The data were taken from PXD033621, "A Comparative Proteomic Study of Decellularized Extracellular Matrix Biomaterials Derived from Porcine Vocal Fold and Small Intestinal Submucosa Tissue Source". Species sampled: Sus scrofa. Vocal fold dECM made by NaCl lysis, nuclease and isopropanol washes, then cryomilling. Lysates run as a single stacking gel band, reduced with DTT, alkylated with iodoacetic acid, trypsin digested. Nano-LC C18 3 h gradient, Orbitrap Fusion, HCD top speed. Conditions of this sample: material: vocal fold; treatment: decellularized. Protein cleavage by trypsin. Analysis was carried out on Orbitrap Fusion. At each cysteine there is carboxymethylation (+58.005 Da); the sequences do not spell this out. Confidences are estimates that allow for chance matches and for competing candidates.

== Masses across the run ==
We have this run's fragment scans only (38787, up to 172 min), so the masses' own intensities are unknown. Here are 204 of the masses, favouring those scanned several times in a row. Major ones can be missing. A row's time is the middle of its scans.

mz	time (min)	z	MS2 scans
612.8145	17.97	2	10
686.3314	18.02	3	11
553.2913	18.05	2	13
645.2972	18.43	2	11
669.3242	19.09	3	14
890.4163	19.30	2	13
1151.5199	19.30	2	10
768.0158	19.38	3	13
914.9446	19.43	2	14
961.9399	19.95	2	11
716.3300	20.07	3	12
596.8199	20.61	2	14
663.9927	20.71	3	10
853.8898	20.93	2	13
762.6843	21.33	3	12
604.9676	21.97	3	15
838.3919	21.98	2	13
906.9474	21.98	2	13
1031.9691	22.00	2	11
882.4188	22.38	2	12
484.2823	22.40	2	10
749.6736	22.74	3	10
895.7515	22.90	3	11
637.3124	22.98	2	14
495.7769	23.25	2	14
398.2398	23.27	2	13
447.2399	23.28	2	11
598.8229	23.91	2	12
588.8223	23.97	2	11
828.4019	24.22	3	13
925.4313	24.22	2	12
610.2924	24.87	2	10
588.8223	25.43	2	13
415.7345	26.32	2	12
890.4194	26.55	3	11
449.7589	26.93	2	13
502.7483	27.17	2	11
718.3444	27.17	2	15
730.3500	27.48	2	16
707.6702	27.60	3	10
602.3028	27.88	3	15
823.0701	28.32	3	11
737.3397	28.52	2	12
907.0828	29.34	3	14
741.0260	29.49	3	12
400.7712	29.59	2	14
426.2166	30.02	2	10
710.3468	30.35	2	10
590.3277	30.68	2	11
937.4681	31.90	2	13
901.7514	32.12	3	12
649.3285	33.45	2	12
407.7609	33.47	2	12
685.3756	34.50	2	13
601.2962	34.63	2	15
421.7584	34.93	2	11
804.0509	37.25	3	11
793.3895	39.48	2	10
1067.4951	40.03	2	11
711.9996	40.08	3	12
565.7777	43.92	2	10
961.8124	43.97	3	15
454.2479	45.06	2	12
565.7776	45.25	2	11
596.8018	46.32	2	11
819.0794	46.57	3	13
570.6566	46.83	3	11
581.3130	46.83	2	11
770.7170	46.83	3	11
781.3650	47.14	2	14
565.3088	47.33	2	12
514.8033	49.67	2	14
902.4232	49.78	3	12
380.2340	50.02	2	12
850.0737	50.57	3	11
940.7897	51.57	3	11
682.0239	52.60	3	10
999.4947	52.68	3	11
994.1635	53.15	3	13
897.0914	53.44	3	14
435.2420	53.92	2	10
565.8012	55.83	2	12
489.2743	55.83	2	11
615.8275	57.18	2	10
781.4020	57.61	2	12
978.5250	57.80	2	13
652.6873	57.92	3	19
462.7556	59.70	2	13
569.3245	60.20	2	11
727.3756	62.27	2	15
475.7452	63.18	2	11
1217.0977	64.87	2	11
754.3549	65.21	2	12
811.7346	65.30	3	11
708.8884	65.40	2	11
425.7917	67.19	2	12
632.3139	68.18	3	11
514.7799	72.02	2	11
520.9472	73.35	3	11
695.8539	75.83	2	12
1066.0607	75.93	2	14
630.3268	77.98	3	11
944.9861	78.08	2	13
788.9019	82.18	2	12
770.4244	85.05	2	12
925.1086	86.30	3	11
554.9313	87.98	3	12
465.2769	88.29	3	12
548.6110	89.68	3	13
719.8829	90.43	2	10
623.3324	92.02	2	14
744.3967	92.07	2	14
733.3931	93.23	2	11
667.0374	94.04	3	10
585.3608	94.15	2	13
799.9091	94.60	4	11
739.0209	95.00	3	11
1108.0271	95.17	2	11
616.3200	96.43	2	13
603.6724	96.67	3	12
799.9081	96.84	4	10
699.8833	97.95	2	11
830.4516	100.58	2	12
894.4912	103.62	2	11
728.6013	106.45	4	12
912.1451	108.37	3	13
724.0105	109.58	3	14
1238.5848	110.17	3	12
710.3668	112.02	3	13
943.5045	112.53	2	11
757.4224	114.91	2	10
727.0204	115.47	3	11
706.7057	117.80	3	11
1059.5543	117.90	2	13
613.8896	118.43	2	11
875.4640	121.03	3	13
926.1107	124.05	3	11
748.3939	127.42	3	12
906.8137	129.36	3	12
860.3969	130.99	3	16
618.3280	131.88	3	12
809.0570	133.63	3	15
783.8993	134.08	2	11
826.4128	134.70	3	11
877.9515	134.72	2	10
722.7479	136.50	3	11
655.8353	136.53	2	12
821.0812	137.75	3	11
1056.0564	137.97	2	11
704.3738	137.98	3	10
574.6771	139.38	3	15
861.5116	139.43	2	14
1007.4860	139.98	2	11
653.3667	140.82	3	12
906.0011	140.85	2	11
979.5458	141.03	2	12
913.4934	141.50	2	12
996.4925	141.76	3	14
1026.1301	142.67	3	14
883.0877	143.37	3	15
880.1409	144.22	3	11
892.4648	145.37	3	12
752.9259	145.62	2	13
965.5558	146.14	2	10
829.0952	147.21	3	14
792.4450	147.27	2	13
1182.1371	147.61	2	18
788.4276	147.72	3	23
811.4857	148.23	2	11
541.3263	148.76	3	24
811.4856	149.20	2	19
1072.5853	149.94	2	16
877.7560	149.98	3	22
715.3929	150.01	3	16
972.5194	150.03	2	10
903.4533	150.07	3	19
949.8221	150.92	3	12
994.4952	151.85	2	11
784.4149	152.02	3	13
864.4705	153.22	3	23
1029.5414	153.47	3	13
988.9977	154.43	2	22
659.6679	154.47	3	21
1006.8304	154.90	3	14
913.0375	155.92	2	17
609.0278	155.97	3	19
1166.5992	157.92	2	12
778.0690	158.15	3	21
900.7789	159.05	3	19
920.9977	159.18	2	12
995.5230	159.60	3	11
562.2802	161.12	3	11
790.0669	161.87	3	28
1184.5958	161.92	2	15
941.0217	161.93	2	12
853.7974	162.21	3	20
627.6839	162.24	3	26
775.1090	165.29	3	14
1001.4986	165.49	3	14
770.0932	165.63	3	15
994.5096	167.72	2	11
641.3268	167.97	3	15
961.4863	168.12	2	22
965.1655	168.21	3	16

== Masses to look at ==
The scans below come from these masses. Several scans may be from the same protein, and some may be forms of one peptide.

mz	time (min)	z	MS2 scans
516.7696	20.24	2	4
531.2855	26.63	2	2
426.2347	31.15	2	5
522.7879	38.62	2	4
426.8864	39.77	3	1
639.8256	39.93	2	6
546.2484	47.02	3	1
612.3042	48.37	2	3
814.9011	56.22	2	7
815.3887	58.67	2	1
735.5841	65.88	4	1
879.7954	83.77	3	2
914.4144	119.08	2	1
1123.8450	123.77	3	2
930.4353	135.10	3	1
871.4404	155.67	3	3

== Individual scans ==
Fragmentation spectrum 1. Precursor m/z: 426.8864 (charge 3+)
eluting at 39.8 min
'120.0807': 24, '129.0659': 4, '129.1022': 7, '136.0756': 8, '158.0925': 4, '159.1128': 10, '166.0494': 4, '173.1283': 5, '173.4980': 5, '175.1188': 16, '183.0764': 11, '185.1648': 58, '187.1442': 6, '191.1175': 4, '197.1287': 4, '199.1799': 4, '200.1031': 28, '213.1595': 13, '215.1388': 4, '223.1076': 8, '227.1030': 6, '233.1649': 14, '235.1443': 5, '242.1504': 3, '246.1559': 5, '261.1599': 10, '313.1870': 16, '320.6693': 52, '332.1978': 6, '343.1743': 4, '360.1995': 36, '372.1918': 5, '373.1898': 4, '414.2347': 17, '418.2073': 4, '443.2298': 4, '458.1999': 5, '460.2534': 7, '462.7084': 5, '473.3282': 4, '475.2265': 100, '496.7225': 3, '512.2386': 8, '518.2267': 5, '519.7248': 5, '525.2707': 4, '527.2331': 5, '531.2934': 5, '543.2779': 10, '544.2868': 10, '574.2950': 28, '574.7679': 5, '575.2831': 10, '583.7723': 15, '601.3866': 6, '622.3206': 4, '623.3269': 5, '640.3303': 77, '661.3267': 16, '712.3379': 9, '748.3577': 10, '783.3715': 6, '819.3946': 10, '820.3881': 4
Fragment assignments: 120.08 -> immonium F | 158.09 -> y1-NH3 | 175.12 -> y1 | 183.08 -> b2-NH3 | 200.10 -> b2 | 233.16 -> int. IF-CO | 242.15 -> int. QI | 246.16 -> y2 | 261.16 -> int. IF | 313.19 -> b3 | 332.20 -> int. IFA | 343.17 -> y3-NH3 | 360.20 -> y3 | 443.23 -> b4-NH3 | 458.20 -> y4-NH3 | 460.25 -> b4 | 475.23 -> y4 | 531.29 -> b5 | 574.30 -> y5 | 661.33 -> y6 | 748.36 -> y7 | 819.39 -> y8
Hits: {"AQIFASSVDNAR": 0.99}
Protein: Keratin 18 (KRT18, A0A4X1WBK2) (or a close relative)

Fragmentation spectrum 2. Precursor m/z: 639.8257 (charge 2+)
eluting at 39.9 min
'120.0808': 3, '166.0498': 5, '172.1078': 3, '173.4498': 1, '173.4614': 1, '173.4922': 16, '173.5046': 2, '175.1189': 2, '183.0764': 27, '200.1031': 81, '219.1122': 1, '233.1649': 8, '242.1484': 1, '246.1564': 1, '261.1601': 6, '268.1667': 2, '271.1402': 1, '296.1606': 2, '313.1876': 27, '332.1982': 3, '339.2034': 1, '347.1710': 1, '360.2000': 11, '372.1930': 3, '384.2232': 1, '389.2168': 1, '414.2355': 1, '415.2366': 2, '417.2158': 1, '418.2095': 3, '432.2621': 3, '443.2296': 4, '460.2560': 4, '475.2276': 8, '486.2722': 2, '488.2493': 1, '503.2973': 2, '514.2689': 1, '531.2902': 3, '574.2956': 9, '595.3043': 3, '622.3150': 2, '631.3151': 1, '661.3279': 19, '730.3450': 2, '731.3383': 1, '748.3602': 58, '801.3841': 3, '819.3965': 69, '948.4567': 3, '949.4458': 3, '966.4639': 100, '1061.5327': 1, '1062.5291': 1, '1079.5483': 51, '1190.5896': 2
The same neutral mass as scan 1, in a different charge state and at about the same time. The peaks in common include scan 1's y1, y2, y3, y4, y5, y6, y7 and y8.
Fragment assignments: 120.08 -> immonium F | 172.11 -> a2 | 175.12 -> y1 | 183.08 -> b2-NH3 | 200.10 -> b2 | 219.11 -> int. FA | 233.16 -> int. IF-CO | 242.15 -> int. QI | 246.16 -> y2 | 261.16 -> int. IF | 296.16 -> b3-NH3 | 313.19 -> b3 | 332.20 -> int. IFA | 360.20 -> y3 | 389.22 -> int. QIF | 432.26 -> a4 | 443.23 -> b4-NH3 | 460.26 -> b4 | 475.23 -> y4 | 503.30 -> a5 | 514.27 -> b5-NH3 | 531.29 -> b5 | 574.30 -> y5 | 595.30 -> y11-H2O++ | 631.32 -> precursor-NH3++ | 661.33 -> y6 | 730.35 -> y7-H2O | 731.34 -> y7-NH3 | 748.36 -> y7 | 801.38 -> y8-H2O | 819.40 -> y8 | 948.46 -> y9-H2O | 949.45 -> y9-NH3 | 966.46 -> y9 | 1061.53 -> y10-H2O | 1062.53 -> y10-NH3 | 1079.55 -> y10 | 1190.59 -> y11-NH3
Hits: {"AQIFASSVDNAR": 0.99}
Protein: Keratin 18 (KRT18, A0A4X1WBK2) (or a close relative)

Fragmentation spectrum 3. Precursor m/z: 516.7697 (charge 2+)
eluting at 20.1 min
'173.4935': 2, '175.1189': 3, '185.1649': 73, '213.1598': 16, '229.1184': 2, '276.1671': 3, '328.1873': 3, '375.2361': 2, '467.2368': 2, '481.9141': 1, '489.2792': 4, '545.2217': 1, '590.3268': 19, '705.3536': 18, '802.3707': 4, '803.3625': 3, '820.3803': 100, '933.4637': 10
Fragment assignments: 175.12 -> y1 | 185.16 -> a2 | 213.16 -> b2 | 229.12 -> int. ID | 276.17 -> y2 | 328.19 -> b3 | 375.24 -> y3 | 467.24 -> y8++ | 489.28 -> y4 | 590.33 -> y5 | 705.35 -> y6 | 802.37 -> y7-H2O | 820.38 -> y7 | 933.46 -> y8
Hits: {"VIDDTNVTR": 0.99}
Protein: Keratin 18 (KRT18, A0A4X1WBK2) (or a close relative)

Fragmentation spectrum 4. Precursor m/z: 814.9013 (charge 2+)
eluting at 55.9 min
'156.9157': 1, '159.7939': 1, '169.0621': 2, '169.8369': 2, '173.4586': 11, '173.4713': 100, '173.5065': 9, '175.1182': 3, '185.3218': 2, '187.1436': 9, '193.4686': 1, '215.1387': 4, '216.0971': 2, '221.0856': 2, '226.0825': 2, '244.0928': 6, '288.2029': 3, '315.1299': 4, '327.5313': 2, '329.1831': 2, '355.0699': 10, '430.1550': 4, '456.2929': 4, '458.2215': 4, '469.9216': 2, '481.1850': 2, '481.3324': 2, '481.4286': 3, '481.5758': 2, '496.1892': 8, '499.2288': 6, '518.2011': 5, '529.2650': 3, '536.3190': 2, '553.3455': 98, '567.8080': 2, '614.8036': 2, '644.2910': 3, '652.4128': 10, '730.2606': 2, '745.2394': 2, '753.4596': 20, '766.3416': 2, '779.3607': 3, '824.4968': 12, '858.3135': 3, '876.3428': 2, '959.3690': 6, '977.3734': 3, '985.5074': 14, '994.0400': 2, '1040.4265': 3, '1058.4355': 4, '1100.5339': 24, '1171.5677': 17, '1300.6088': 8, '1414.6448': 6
Fragment assignments: 175.12 -> y1 | 187.14 -> a2 | 215.14 -> b2 | 216.10 -> int. NE-CO | 226.08 -> int. NE-H2O | 244.09 -> int. NE | 288.20 -> y2 | 315.13 -> int. NEA | 329.18 -> b3 | 430.16 -> int. NEAD | 456.29 -> y4 | 458.22 -> b4 | 529.27 -> b5 | 536.32 -> y5-NH3 | 553.35 -> y5 | 644.29 -> b6 | 652.41 -> y6 | 753.46 -> y7 | 824.50 -> y8 | 858.31 -> b8-H2O | 876.34 -> b8 | 959.37 -> b9-H2O | 977.37 -> b9 | 985.51 -> y9 | 1058.44 -> b10-H2O | 1100.53 -> y10 | 1171.57 -> y11 | 1300.61 -> y12 | 1414.64 -> y13
Hits: {"TLNEADCATVPPAIR": 0.99}
Protein: Succinate dehydrogenase [ubiquinone] flavoprotein subunit, mitochondrial (SDHA, Q0QF01)

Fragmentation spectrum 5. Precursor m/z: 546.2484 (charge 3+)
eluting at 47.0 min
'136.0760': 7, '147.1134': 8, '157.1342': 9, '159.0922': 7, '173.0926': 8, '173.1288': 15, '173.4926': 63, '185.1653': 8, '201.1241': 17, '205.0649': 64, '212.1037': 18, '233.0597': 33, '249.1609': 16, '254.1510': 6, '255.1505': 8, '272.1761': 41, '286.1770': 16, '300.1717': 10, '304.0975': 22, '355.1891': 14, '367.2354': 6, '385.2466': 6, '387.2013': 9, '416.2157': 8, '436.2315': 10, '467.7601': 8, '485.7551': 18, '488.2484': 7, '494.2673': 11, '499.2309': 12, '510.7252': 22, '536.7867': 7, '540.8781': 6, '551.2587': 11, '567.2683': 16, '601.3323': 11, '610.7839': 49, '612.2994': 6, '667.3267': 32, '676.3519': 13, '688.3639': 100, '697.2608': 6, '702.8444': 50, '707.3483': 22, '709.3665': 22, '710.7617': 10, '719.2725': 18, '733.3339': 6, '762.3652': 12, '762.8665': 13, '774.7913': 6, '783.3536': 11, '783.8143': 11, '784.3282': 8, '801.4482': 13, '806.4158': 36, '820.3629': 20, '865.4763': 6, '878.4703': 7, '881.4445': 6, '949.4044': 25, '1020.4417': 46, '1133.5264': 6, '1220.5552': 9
Fragment assignments: 147.11 -> y1 | 205.06 -> a2 | 233.06 -> b2 | 304.10 -> b3 | 385.25 -> int. ALSI | 416.22 -> y4 | 510.73 -> y9++ | 567.27 -> y10++ | 610.78 -> y11++ | 667.33 -> y12++ | 702.84 -> y13++ | 733.33 -> y6 | 783.35 -> y14++ | 820.36 -> y7 | 949.40 -> y8 | 1020.44 -> y9 | 1133.53 -> y10 | 1220.56 -> y11
Hits: {"ACALSIAESCRPGDK": 0.99}
Protein: Succinate dehydrogenase [ubiquinone] flavoprotein subunit, mitochondrial (SDHA, Q0QF01)

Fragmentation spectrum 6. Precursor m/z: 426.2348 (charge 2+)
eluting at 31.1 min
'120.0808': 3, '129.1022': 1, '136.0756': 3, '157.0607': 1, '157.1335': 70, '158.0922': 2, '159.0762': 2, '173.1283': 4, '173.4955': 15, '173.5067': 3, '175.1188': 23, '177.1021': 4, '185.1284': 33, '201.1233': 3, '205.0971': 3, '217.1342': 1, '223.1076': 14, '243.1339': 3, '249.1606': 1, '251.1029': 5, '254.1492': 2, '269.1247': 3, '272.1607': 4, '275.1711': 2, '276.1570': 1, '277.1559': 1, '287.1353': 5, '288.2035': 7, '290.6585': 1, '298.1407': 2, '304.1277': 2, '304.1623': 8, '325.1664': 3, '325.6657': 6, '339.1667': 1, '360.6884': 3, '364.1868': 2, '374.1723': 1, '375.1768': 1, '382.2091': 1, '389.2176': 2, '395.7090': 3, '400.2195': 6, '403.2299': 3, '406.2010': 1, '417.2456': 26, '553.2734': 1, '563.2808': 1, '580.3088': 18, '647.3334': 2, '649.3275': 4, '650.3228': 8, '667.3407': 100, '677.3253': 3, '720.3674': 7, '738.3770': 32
Fragment assignments: 136.08 -> immonium Y | 157.13 -> a2 | 158.09 -> y1-NH3 | 159.08 -> int. AS | 175.12 -> y1 | 185.13 -> b2 | 223.11 -> int. SY-CO | 243.13 -> int. LE | 249.16 -> int. YL-CO | 251.10 -> int. SY | 254.15 -> b3-H2O | 272.16 -> b3 | 277.16 -> int. YL | 287.14 -> y2-NH3 | 290.66 -> y4++ | 304.16 -> y2 | 325.17 -> y5-H2O++ | 360.69 -> y6-H2O++ | 364.19 -> int. SYL | 400.22 -> y3-NH3 | 417.25 -> y3 | 563.28 -> y4-NH3 | 580.31 -> y4 | 649.33 -> y5-H2O | 667.34 -> y5 | 720.37 -> y6-H2O | 738.38 -> y6
Hits: {"LASYLER": 0.98}
Protein: Keratin 18 (KRT18, A0A4X1WBK2) (or a close relative)

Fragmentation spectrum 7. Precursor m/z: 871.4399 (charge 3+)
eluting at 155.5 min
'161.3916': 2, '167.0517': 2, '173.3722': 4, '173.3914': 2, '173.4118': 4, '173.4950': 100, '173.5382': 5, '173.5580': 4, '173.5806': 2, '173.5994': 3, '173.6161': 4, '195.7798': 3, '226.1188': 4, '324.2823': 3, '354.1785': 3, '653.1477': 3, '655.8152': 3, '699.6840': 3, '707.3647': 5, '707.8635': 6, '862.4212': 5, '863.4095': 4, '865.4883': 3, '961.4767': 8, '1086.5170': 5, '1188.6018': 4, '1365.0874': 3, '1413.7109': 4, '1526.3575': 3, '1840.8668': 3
Fragment assignments: 707.36 -> y12++ | 707.86 -> y12++ iso1 | 862.42 -> y7 | 961.48 -> y8 | 1086.52 -> b10 | 1188.60 -> y10 | 1413.71 -> y12
Hits: {"EALAQCVLAEIPQQVVGYFNAYK": 0.60}
Protein: Copine-3 (WWP1, A0A8D1GC38), if the peptide is right

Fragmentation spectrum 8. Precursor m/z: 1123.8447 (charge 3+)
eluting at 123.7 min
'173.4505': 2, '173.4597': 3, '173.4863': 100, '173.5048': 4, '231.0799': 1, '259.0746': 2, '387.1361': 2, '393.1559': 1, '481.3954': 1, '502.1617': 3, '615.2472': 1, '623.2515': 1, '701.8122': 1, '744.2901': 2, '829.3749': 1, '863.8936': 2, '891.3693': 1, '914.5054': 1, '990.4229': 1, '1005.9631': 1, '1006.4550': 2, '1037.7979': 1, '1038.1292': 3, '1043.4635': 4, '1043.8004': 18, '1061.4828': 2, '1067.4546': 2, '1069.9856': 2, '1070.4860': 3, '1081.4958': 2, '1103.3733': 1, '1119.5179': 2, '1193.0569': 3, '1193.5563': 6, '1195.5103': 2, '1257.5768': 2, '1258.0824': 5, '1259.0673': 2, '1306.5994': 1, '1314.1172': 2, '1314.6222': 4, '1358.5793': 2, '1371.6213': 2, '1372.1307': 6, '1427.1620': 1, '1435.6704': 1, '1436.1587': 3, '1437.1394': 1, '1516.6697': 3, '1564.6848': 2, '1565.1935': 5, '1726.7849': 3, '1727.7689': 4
Fragment assignments: 393.16 -> y3 | 623.25 -> y5 | 863.89 -> y16++ | 1005.96 -> y18++ | 1043.46 -> y27+++ | 1061.48 -> y19-NH3++ | 1067.45 -> y9 | 1069.99 -> y19++ | 1070.49 -> y19++ iso1 | 1119.52 -> y20++ | 1193.06 -> y21++ | 1193.56 -> y21++ iso1 | 1195.51 -> y11 | 1257.58 -> y22++ | 1258.08 -> y22++ iso1 | 1314.12 -> y23++ | 1314.62 -> y23++ iso1 | 1358.58 -> y12 | 1371.62 -> y24++ | 1427.16 -> y25-NH3++ | 1435.67 -> y25++ | 1564.68 -> y27++ | 1565.19 -> y27++ iso1 | 1726.78 -> y16
Hits: {"AGLPCQDLEFVQFHPTGIYGAGCLITEGCR": 0.90}
Protein: Succinate dehydrogenase [ubiquinone] flavoprotein subunit, mitochondrial (SDHA, Q0QF01)

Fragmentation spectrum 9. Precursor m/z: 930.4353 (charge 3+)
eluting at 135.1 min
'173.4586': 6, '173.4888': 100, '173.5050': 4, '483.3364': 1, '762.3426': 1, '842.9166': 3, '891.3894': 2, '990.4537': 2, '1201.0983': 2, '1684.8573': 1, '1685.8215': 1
Fragment assignments: 762.34 -> y6 | 842.92 -> y15++ | 891.39 -> y7 | 990.45 -> y8
Hits: {"ICDPGLTAFEPEALGNLVEGMDFHR": 0.60}
Protein: Calcium/calmodulin-dependent protein kinase type II subunit delta (CAMK2D, Q95266), if the peptide is right

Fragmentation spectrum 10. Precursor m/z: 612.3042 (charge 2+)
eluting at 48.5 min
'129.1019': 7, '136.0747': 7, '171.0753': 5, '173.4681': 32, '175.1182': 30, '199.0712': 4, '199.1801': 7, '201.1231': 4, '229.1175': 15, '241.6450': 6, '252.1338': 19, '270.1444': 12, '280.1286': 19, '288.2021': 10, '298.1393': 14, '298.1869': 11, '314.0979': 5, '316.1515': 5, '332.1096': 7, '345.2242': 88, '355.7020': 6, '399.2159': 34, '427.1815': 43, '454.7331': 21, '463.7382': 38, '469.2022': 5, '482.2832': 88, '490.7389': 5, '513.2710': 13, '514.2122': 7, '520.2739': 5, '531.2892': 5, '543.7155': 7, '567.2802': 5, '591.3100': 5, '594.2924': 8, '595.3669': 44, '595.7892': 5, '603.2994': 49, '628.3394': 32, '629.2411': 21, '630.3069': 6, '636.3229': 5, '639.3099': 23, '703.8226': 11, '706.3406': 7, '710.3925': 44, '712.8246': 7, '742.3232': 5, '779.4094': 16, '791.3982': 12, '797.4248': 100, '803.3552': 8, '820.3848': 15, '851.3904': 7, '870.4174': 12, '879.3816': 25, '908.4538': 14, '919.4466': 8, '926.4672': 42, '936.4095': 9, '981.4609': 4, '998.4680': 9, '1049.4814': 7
Fragment assignments: 171.08 -> a2 | 175.12 -> y1 | 199.07 -> b2 | 201.12 -> int. VE-CO | 229.12 -> int. VE | 270.14 -> a3 | 280.13 -> b3-H2O | 288.20 -> y2 | 298.14 -> b3 | 298.19 -> y5++ | 314.10 -> int. ESD-H2O | 316.15 -> int. SVE | 332.11 -> int. ESD | 345.22 -> y3 | 355.70 -> y6++ | 399.22 -> y7++ | 427.18 -> b4 | 454.73 -> y8-H2O++ | 463.74 -> y8++ | 482.28 -> y4 | 513.27 -> y9++ | 514.21 -> b5 | 595.37 -> y5 | 603.30 -> precursor-H2O++ | 629.24 -> b6 | 710.39 -> y6 | 742.32 -> b7 | 779.41 -> y7-H2O | 797.42 -> y7 | 851.39 -> a8 | 879.38 -> b8 | 908.45 -> y8-H2O | 926.47 -> y8 | 936.41 -> b9 | 1049.48 -> b10
Hits: {"[-17.0265]-QSVESDIHGLR": 0.99}
Protein: Keratin 18 (KRT18, A0A4X1WBK2) (or a close relative)

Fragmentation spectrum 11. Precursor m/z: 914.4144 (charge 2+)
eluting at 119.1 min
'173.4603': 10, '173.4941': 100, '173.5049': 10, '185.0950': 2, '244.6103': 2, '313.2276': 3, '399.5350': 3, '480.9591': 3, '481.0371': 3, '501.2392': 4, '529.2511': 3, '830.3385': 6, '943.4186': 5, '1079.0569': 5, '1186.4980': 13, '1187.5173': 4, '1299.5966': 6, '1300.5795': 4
Fragment assignments: 529.25 -> b4 | 830.34 -> y6 | 943.42 -> y7 | 1186.50 -> y9 | 1299.60 -> y10
Hits: {"LDNWLNELETYCTR": 0.90}
Protein: Ras-related protein Rab-18 (RAB18, A0A8D0UZ78)

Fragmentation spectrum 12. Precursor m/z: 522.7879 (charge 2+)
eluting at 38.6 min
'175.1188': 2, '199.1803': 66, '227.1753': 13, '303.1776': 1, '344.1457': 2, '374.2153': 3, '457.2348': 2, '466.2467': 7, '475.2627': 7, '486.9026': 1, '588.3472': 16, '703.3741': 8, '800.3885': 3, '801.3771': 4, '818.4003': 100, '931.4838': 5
Fragment assignments: 175.12 -> y1 | 199.18 -> a2 | 227.18 -> b2 | 466.25 -> y8++ | 703.37 -> y6 | 800.39 -> y7-H2O | 801.38 -> y7-NH3 | 818.40 -> y7 | 931.48 -> y8
Hits: {"ILDEQTVAR": 0.90}
Protein: E3 ubiquitin-protein ligase NEURL1 (NEURL1, A0A8D1VL80)

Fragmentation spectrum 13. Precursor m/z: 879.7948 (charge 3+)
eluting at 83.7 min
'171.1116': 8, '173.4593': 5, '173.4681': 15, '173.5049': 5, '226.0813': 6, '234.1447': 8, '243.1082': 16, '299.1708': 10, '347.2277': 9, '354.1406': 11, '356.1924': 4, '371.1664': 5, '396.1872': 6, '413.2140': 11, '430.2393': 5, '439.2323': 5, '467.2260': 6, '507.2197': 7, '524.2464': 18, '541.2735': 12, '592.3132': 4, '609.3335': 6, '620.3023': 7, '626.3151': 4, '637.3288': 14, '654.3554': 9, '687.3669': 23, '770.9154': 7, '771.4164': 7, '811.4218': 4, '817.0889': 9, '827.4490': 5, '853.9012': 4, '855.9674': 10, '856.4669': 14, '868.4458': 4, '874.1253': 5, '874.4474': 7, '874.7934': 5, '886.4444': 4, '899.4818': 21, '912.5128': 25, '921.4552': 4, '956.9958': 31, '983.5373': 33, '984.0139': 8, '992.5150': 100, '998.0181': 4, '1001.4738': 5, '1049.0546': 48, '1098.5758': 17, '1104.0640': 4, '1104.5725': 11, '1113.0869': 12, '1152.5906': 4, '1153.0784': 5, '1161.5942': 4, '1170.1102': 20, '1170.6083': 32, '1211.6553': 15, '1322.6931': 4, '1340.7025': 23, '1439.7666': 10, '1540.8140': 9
Fragment assignments: 171.11 -> b2 | 234.14 -> y2 | 243.11 -> int. QN | 299.17 -> b3 | 347.23 -> y3 | 356.19 -> int. LQN | 371.17 -> int. QNQ | 396.19 -> b4-NH3 | 413.21 -> b4 | 524.25 -> b5-NH3 | 541.27 -> b5 | 637.33 -> b6-NH3 | 654.36 -> b6 | 687.37 -> y6 | 770.92 -> y14++ | 771.42 -> y14++ iso1 | 827.45 -> y15++ | 855.97 -> y16++ | 856.47 -> y16++ iso1 | 874.13 -> precursor-NH3+++ | 899.48 -> y17++ | 912.51 -> y8 | 957.00 -> y18++ | 992.52 -> y19++ | 1049.05 -> y20++ | 1098.58 -> y10 | 1104.57 -> y21-NH3++ | 1113.09 -> y21++ | 1161.59 -> y22-NH3++ | 1170.11 -> y22++ | 1170.61 -> y22++ iso1 | 1211.66 -> y11 | 1322.69 -> y12-H2O | 1340.70 -> y12 | 1439.77 -> y13 | 1540.81 -> y14
Hits: {"GLQNQIAN[+0.9840]SGLTVELDAPKPQDLSK": 0.99}
Protein: Keratin 18 (KRT18, A0A4X1WBK2) (or a close relative)

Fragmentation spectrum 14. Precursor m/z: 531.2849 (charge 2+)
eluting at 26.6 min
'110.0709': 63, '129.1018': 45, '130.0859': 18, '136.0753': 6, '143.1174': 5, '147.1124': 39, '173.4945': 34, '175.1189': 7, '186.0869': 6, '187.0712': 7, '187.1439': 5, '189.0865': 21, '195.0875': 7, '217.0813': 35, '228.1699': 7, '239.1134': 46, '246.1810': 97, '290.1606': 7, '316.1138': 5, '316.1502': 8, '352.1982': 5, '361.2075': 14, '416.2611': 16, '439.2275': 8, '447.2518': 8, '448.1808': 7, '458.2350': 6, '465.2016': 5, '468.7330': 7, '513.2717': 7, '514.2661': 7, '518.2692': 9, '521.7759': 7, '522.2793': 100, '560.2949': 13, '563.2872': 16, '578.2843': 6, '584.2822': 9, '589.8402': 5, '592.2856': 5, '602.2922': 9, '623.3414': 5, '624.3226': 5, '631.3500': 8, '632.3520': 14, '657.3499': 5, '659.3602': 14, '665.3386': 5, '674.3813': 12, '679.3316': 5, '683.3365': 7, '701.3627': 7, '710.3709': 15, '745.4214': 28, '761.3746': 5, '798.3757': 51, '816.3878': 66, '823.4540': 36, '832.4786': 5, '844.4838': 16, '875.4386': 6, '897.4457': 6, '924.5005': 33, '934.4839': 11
Fragment assignments: 110.07 -> immonium H | 129.10 -> y1-H2O | 130.09 -> y1-NH3 | 136.08 -> immonium Y | 147.11 -> y1 | 228.17 -> y2-H2O | 239.11 -> b2 | 246.18 -> y2 | 352.20 -> b3 | 361.21 -> y3 | 439.23 -> b4 | 458.24 -> b8++ | 522.28 -> precursor-H2O++ | 584.28 -> b5-H2O | 602.29 -> b5 | 623.34 -> y5 | 701.36 -> b6 | 710.37 -> y6 | 798.38 -> b7-H2O | 816.39 -> b7 | 823.45 -> y7 | 897.45 -> b8-H2O | 924.50 -> y8
Hits: {"HTLSYVDVK": 0.99}
Protein: Succinate dehydrogenase [ubiquinone] flavoprotein subunit, mitochondrial (SDHA, Q0QF01)
Apparently also in the isolation window: SEVANLTAAGK (2+, m/z 530.79): 217.08 -> b2 | 316.15 -> b3 | 447.25 -> y5 | 674.38 -> y7 | 745.42 -> y8 | 844.48 -> y9

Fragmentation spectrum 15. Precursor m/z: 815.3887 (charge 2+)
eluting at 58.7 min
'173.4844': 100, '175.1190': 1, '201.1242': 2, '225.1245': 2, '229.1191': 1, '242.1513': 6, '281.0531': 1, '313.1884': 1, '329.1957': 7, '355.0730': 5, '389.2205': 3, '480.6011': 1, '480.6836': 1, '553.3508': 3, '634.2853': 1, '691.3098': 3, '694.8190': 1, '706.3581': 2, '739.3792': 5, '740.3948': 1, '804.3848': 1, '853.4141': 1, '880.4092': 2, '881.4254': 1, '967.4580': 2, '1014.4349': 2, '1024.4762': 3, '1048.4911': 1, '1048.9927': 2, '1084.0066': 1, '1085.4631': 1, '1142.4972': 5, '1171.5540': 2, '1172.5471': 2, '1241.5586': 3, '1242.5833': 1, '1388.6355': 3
Fragment assignments: 175.12 -> y1 | 225.12 -> b2-NH3 | 242.15 -> b2 | 329.20 -> y3 | 389.22 -> b3 | 694.82 -> y13++ | 739.38 -> y7 | 853.41 -> y8 | 1014.43 -> y9 | 1085.46 -> y10 | 1142.50 -> y11 | 1241.56 -> y12 | 1388.64 -> y13
Hits: {"IQFVGACNPPTDPGR": 0.99}
Protein: Cytoplasmic dynein 1 heavy chain 1 (A0A480ITF4)

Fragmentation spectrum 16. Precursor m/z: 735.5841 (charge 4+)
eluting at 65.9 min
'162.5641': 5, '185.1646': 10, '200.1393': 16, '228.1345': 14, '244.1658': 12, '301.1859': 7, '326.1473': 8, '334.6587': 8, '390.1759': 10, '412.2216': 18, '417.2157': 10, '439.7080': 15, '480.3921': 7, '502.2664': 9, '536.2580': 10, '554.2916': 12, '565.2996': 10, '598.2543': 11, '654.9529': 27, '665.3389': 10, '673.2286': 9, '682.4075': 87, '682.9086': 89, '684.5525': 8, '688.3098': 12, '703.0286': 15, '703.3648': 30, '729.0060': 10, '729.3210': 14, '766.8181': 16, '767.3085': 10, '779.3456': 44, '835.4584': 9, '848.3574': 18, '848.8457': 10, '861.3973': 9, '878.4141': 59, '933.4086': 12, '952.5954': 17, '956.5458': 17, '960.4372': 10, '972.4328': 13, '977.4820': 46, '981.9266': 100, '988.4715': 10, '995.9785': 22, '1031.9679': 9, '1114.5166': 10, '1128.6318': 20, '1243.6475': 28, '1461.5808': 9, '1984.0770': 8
Fragment assignments: 200.14 -> int. QV-CO | 228.13 -> int. QV | 326.15 -> b6++ | 390.18 -> b7++ | 417.22 -> y4 | 439.71 -> b8++ | 502.27 -> int. PGLYA | 536.26 -> b5 | 654.95 -> y19+++ | 766.82 -> y15++ | 779.35 -> b7 | 848.36 -> y16++ | 861.40 -> b8-NH3 | 878.41 -> b8 | 933.41 -> y18++ | 972.43 -> y9 | 977.48 -> b9 | 981.93 -> y19++ | 1114.52 -> y11 | 1461.58 -> y14
Hits: {"HVNGQDQVVPGLYACGEAACASVHGANR": 0.90}
Protein: Succinate dehydrogenase [ubiquinone] flavoprotein subunit, mitochondrial (SDHA, Q0QF01)

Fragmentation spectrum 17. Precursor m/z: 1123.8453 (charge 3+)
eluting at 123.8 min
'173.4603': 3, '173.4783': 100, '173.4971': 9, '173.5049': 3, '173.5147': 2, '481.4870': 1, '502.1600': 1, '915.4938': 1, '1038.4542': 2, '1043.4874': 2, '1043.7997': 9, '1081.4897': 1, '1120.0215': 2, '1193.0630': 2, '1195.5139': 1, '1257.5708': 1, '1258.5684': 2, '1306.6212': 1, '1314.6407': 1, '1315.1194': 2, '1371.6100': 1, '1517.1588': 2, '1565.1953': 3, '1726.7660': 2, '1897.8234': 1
The same precursor as scan 8 and at about the same time. Recurring here: that scan's y11, y16, y21++, y22++ and y24++.
Fragment assignments: 1193.06 -> y21++ | 1195.51 -> y11 | 1257.57 -> y22++ | 1371.61 -> y24++ | 1726.77 -> y16
Hits: {"AGLPCQDLEFVQFHPTGIYGAGCLITEGCR": 0.60}
Protein: Succinate dehydrogenase [ubiquinone] flavoprotein subunit, mitochondrial (SDHA, Q0QF01), if the peptide is right

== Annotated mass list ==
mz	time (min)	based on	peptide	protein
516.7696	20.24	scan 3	VIDDTNVTR	KRT18 (or a close relative)
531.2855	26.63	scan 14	HTLSYVDVK	SDHA
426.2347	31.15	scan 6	LASYLER	KRT18 (or a close relative)
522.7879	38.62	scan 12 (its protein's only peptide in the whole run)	ILDEQTVAR	NEURL1 (rests on one peptide)
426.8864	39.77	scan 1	AQIFASSVDNAR	KRT18 (or a close relative)
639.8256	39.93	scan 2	AQIFASSVDNAR	KRT18 (or a close relative)
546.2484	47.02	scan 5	ACALSIAESCRPGDK	SDHA
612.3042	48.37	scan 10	[-17.0265]-QSVESDIHGLR	KRT18 (or a close relative)
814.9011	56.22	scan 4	TLNEADCATVPPAIR	SDHA
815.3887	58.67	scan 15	IQFVGACNPPTDPGR	Cytoplasmic dynein 1 heavy chain 1 (A0A480ITF4)
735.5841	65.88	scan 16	HVNGQDQVVPGLYACGEAACASVHGANR	SDHA
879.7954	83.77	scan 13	GLQNQIAN[+0.9840]SGLTVELDAPKPQDLSK	KRT18 (or a close relative)
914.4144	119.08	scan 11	LDNWLNELETYCTR	RAB18
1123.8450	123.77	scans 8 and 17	AGLPCQDLEFVQFHPTGIYGAGCLITEGCR	SDHA
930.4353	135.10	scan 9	ICDPGLTAFEPEALGNLVEGMDFHR (uncertain)	CAMK2D, if the peptide is right
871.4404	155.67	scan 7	EALAQCVLAEIPQQVVGYFNAYK (uncertain)	WWP1, if the peptide is right

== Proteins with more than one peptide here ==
- Scans 1, 2, 3, 6, 10 and 13: 5 peptides of Keratin 18 (KRT18, A0A4X1WBK2). These scans cover residues 84-90, 131-142, 169-179, 181-189 and 216-240 of its 423 residues.
- Scans 4, 5, 8, 14 and 16: 5 peptides of Succinate dehydrogenase [ubiquinone] flavoprotein subunit, mitochondrial (SDHA, Q0QF01). These scans cover residues 283-312, 424-451, 466-480, 625-633 and 648-662 of its 664 residues. Scan 17 may belong here too.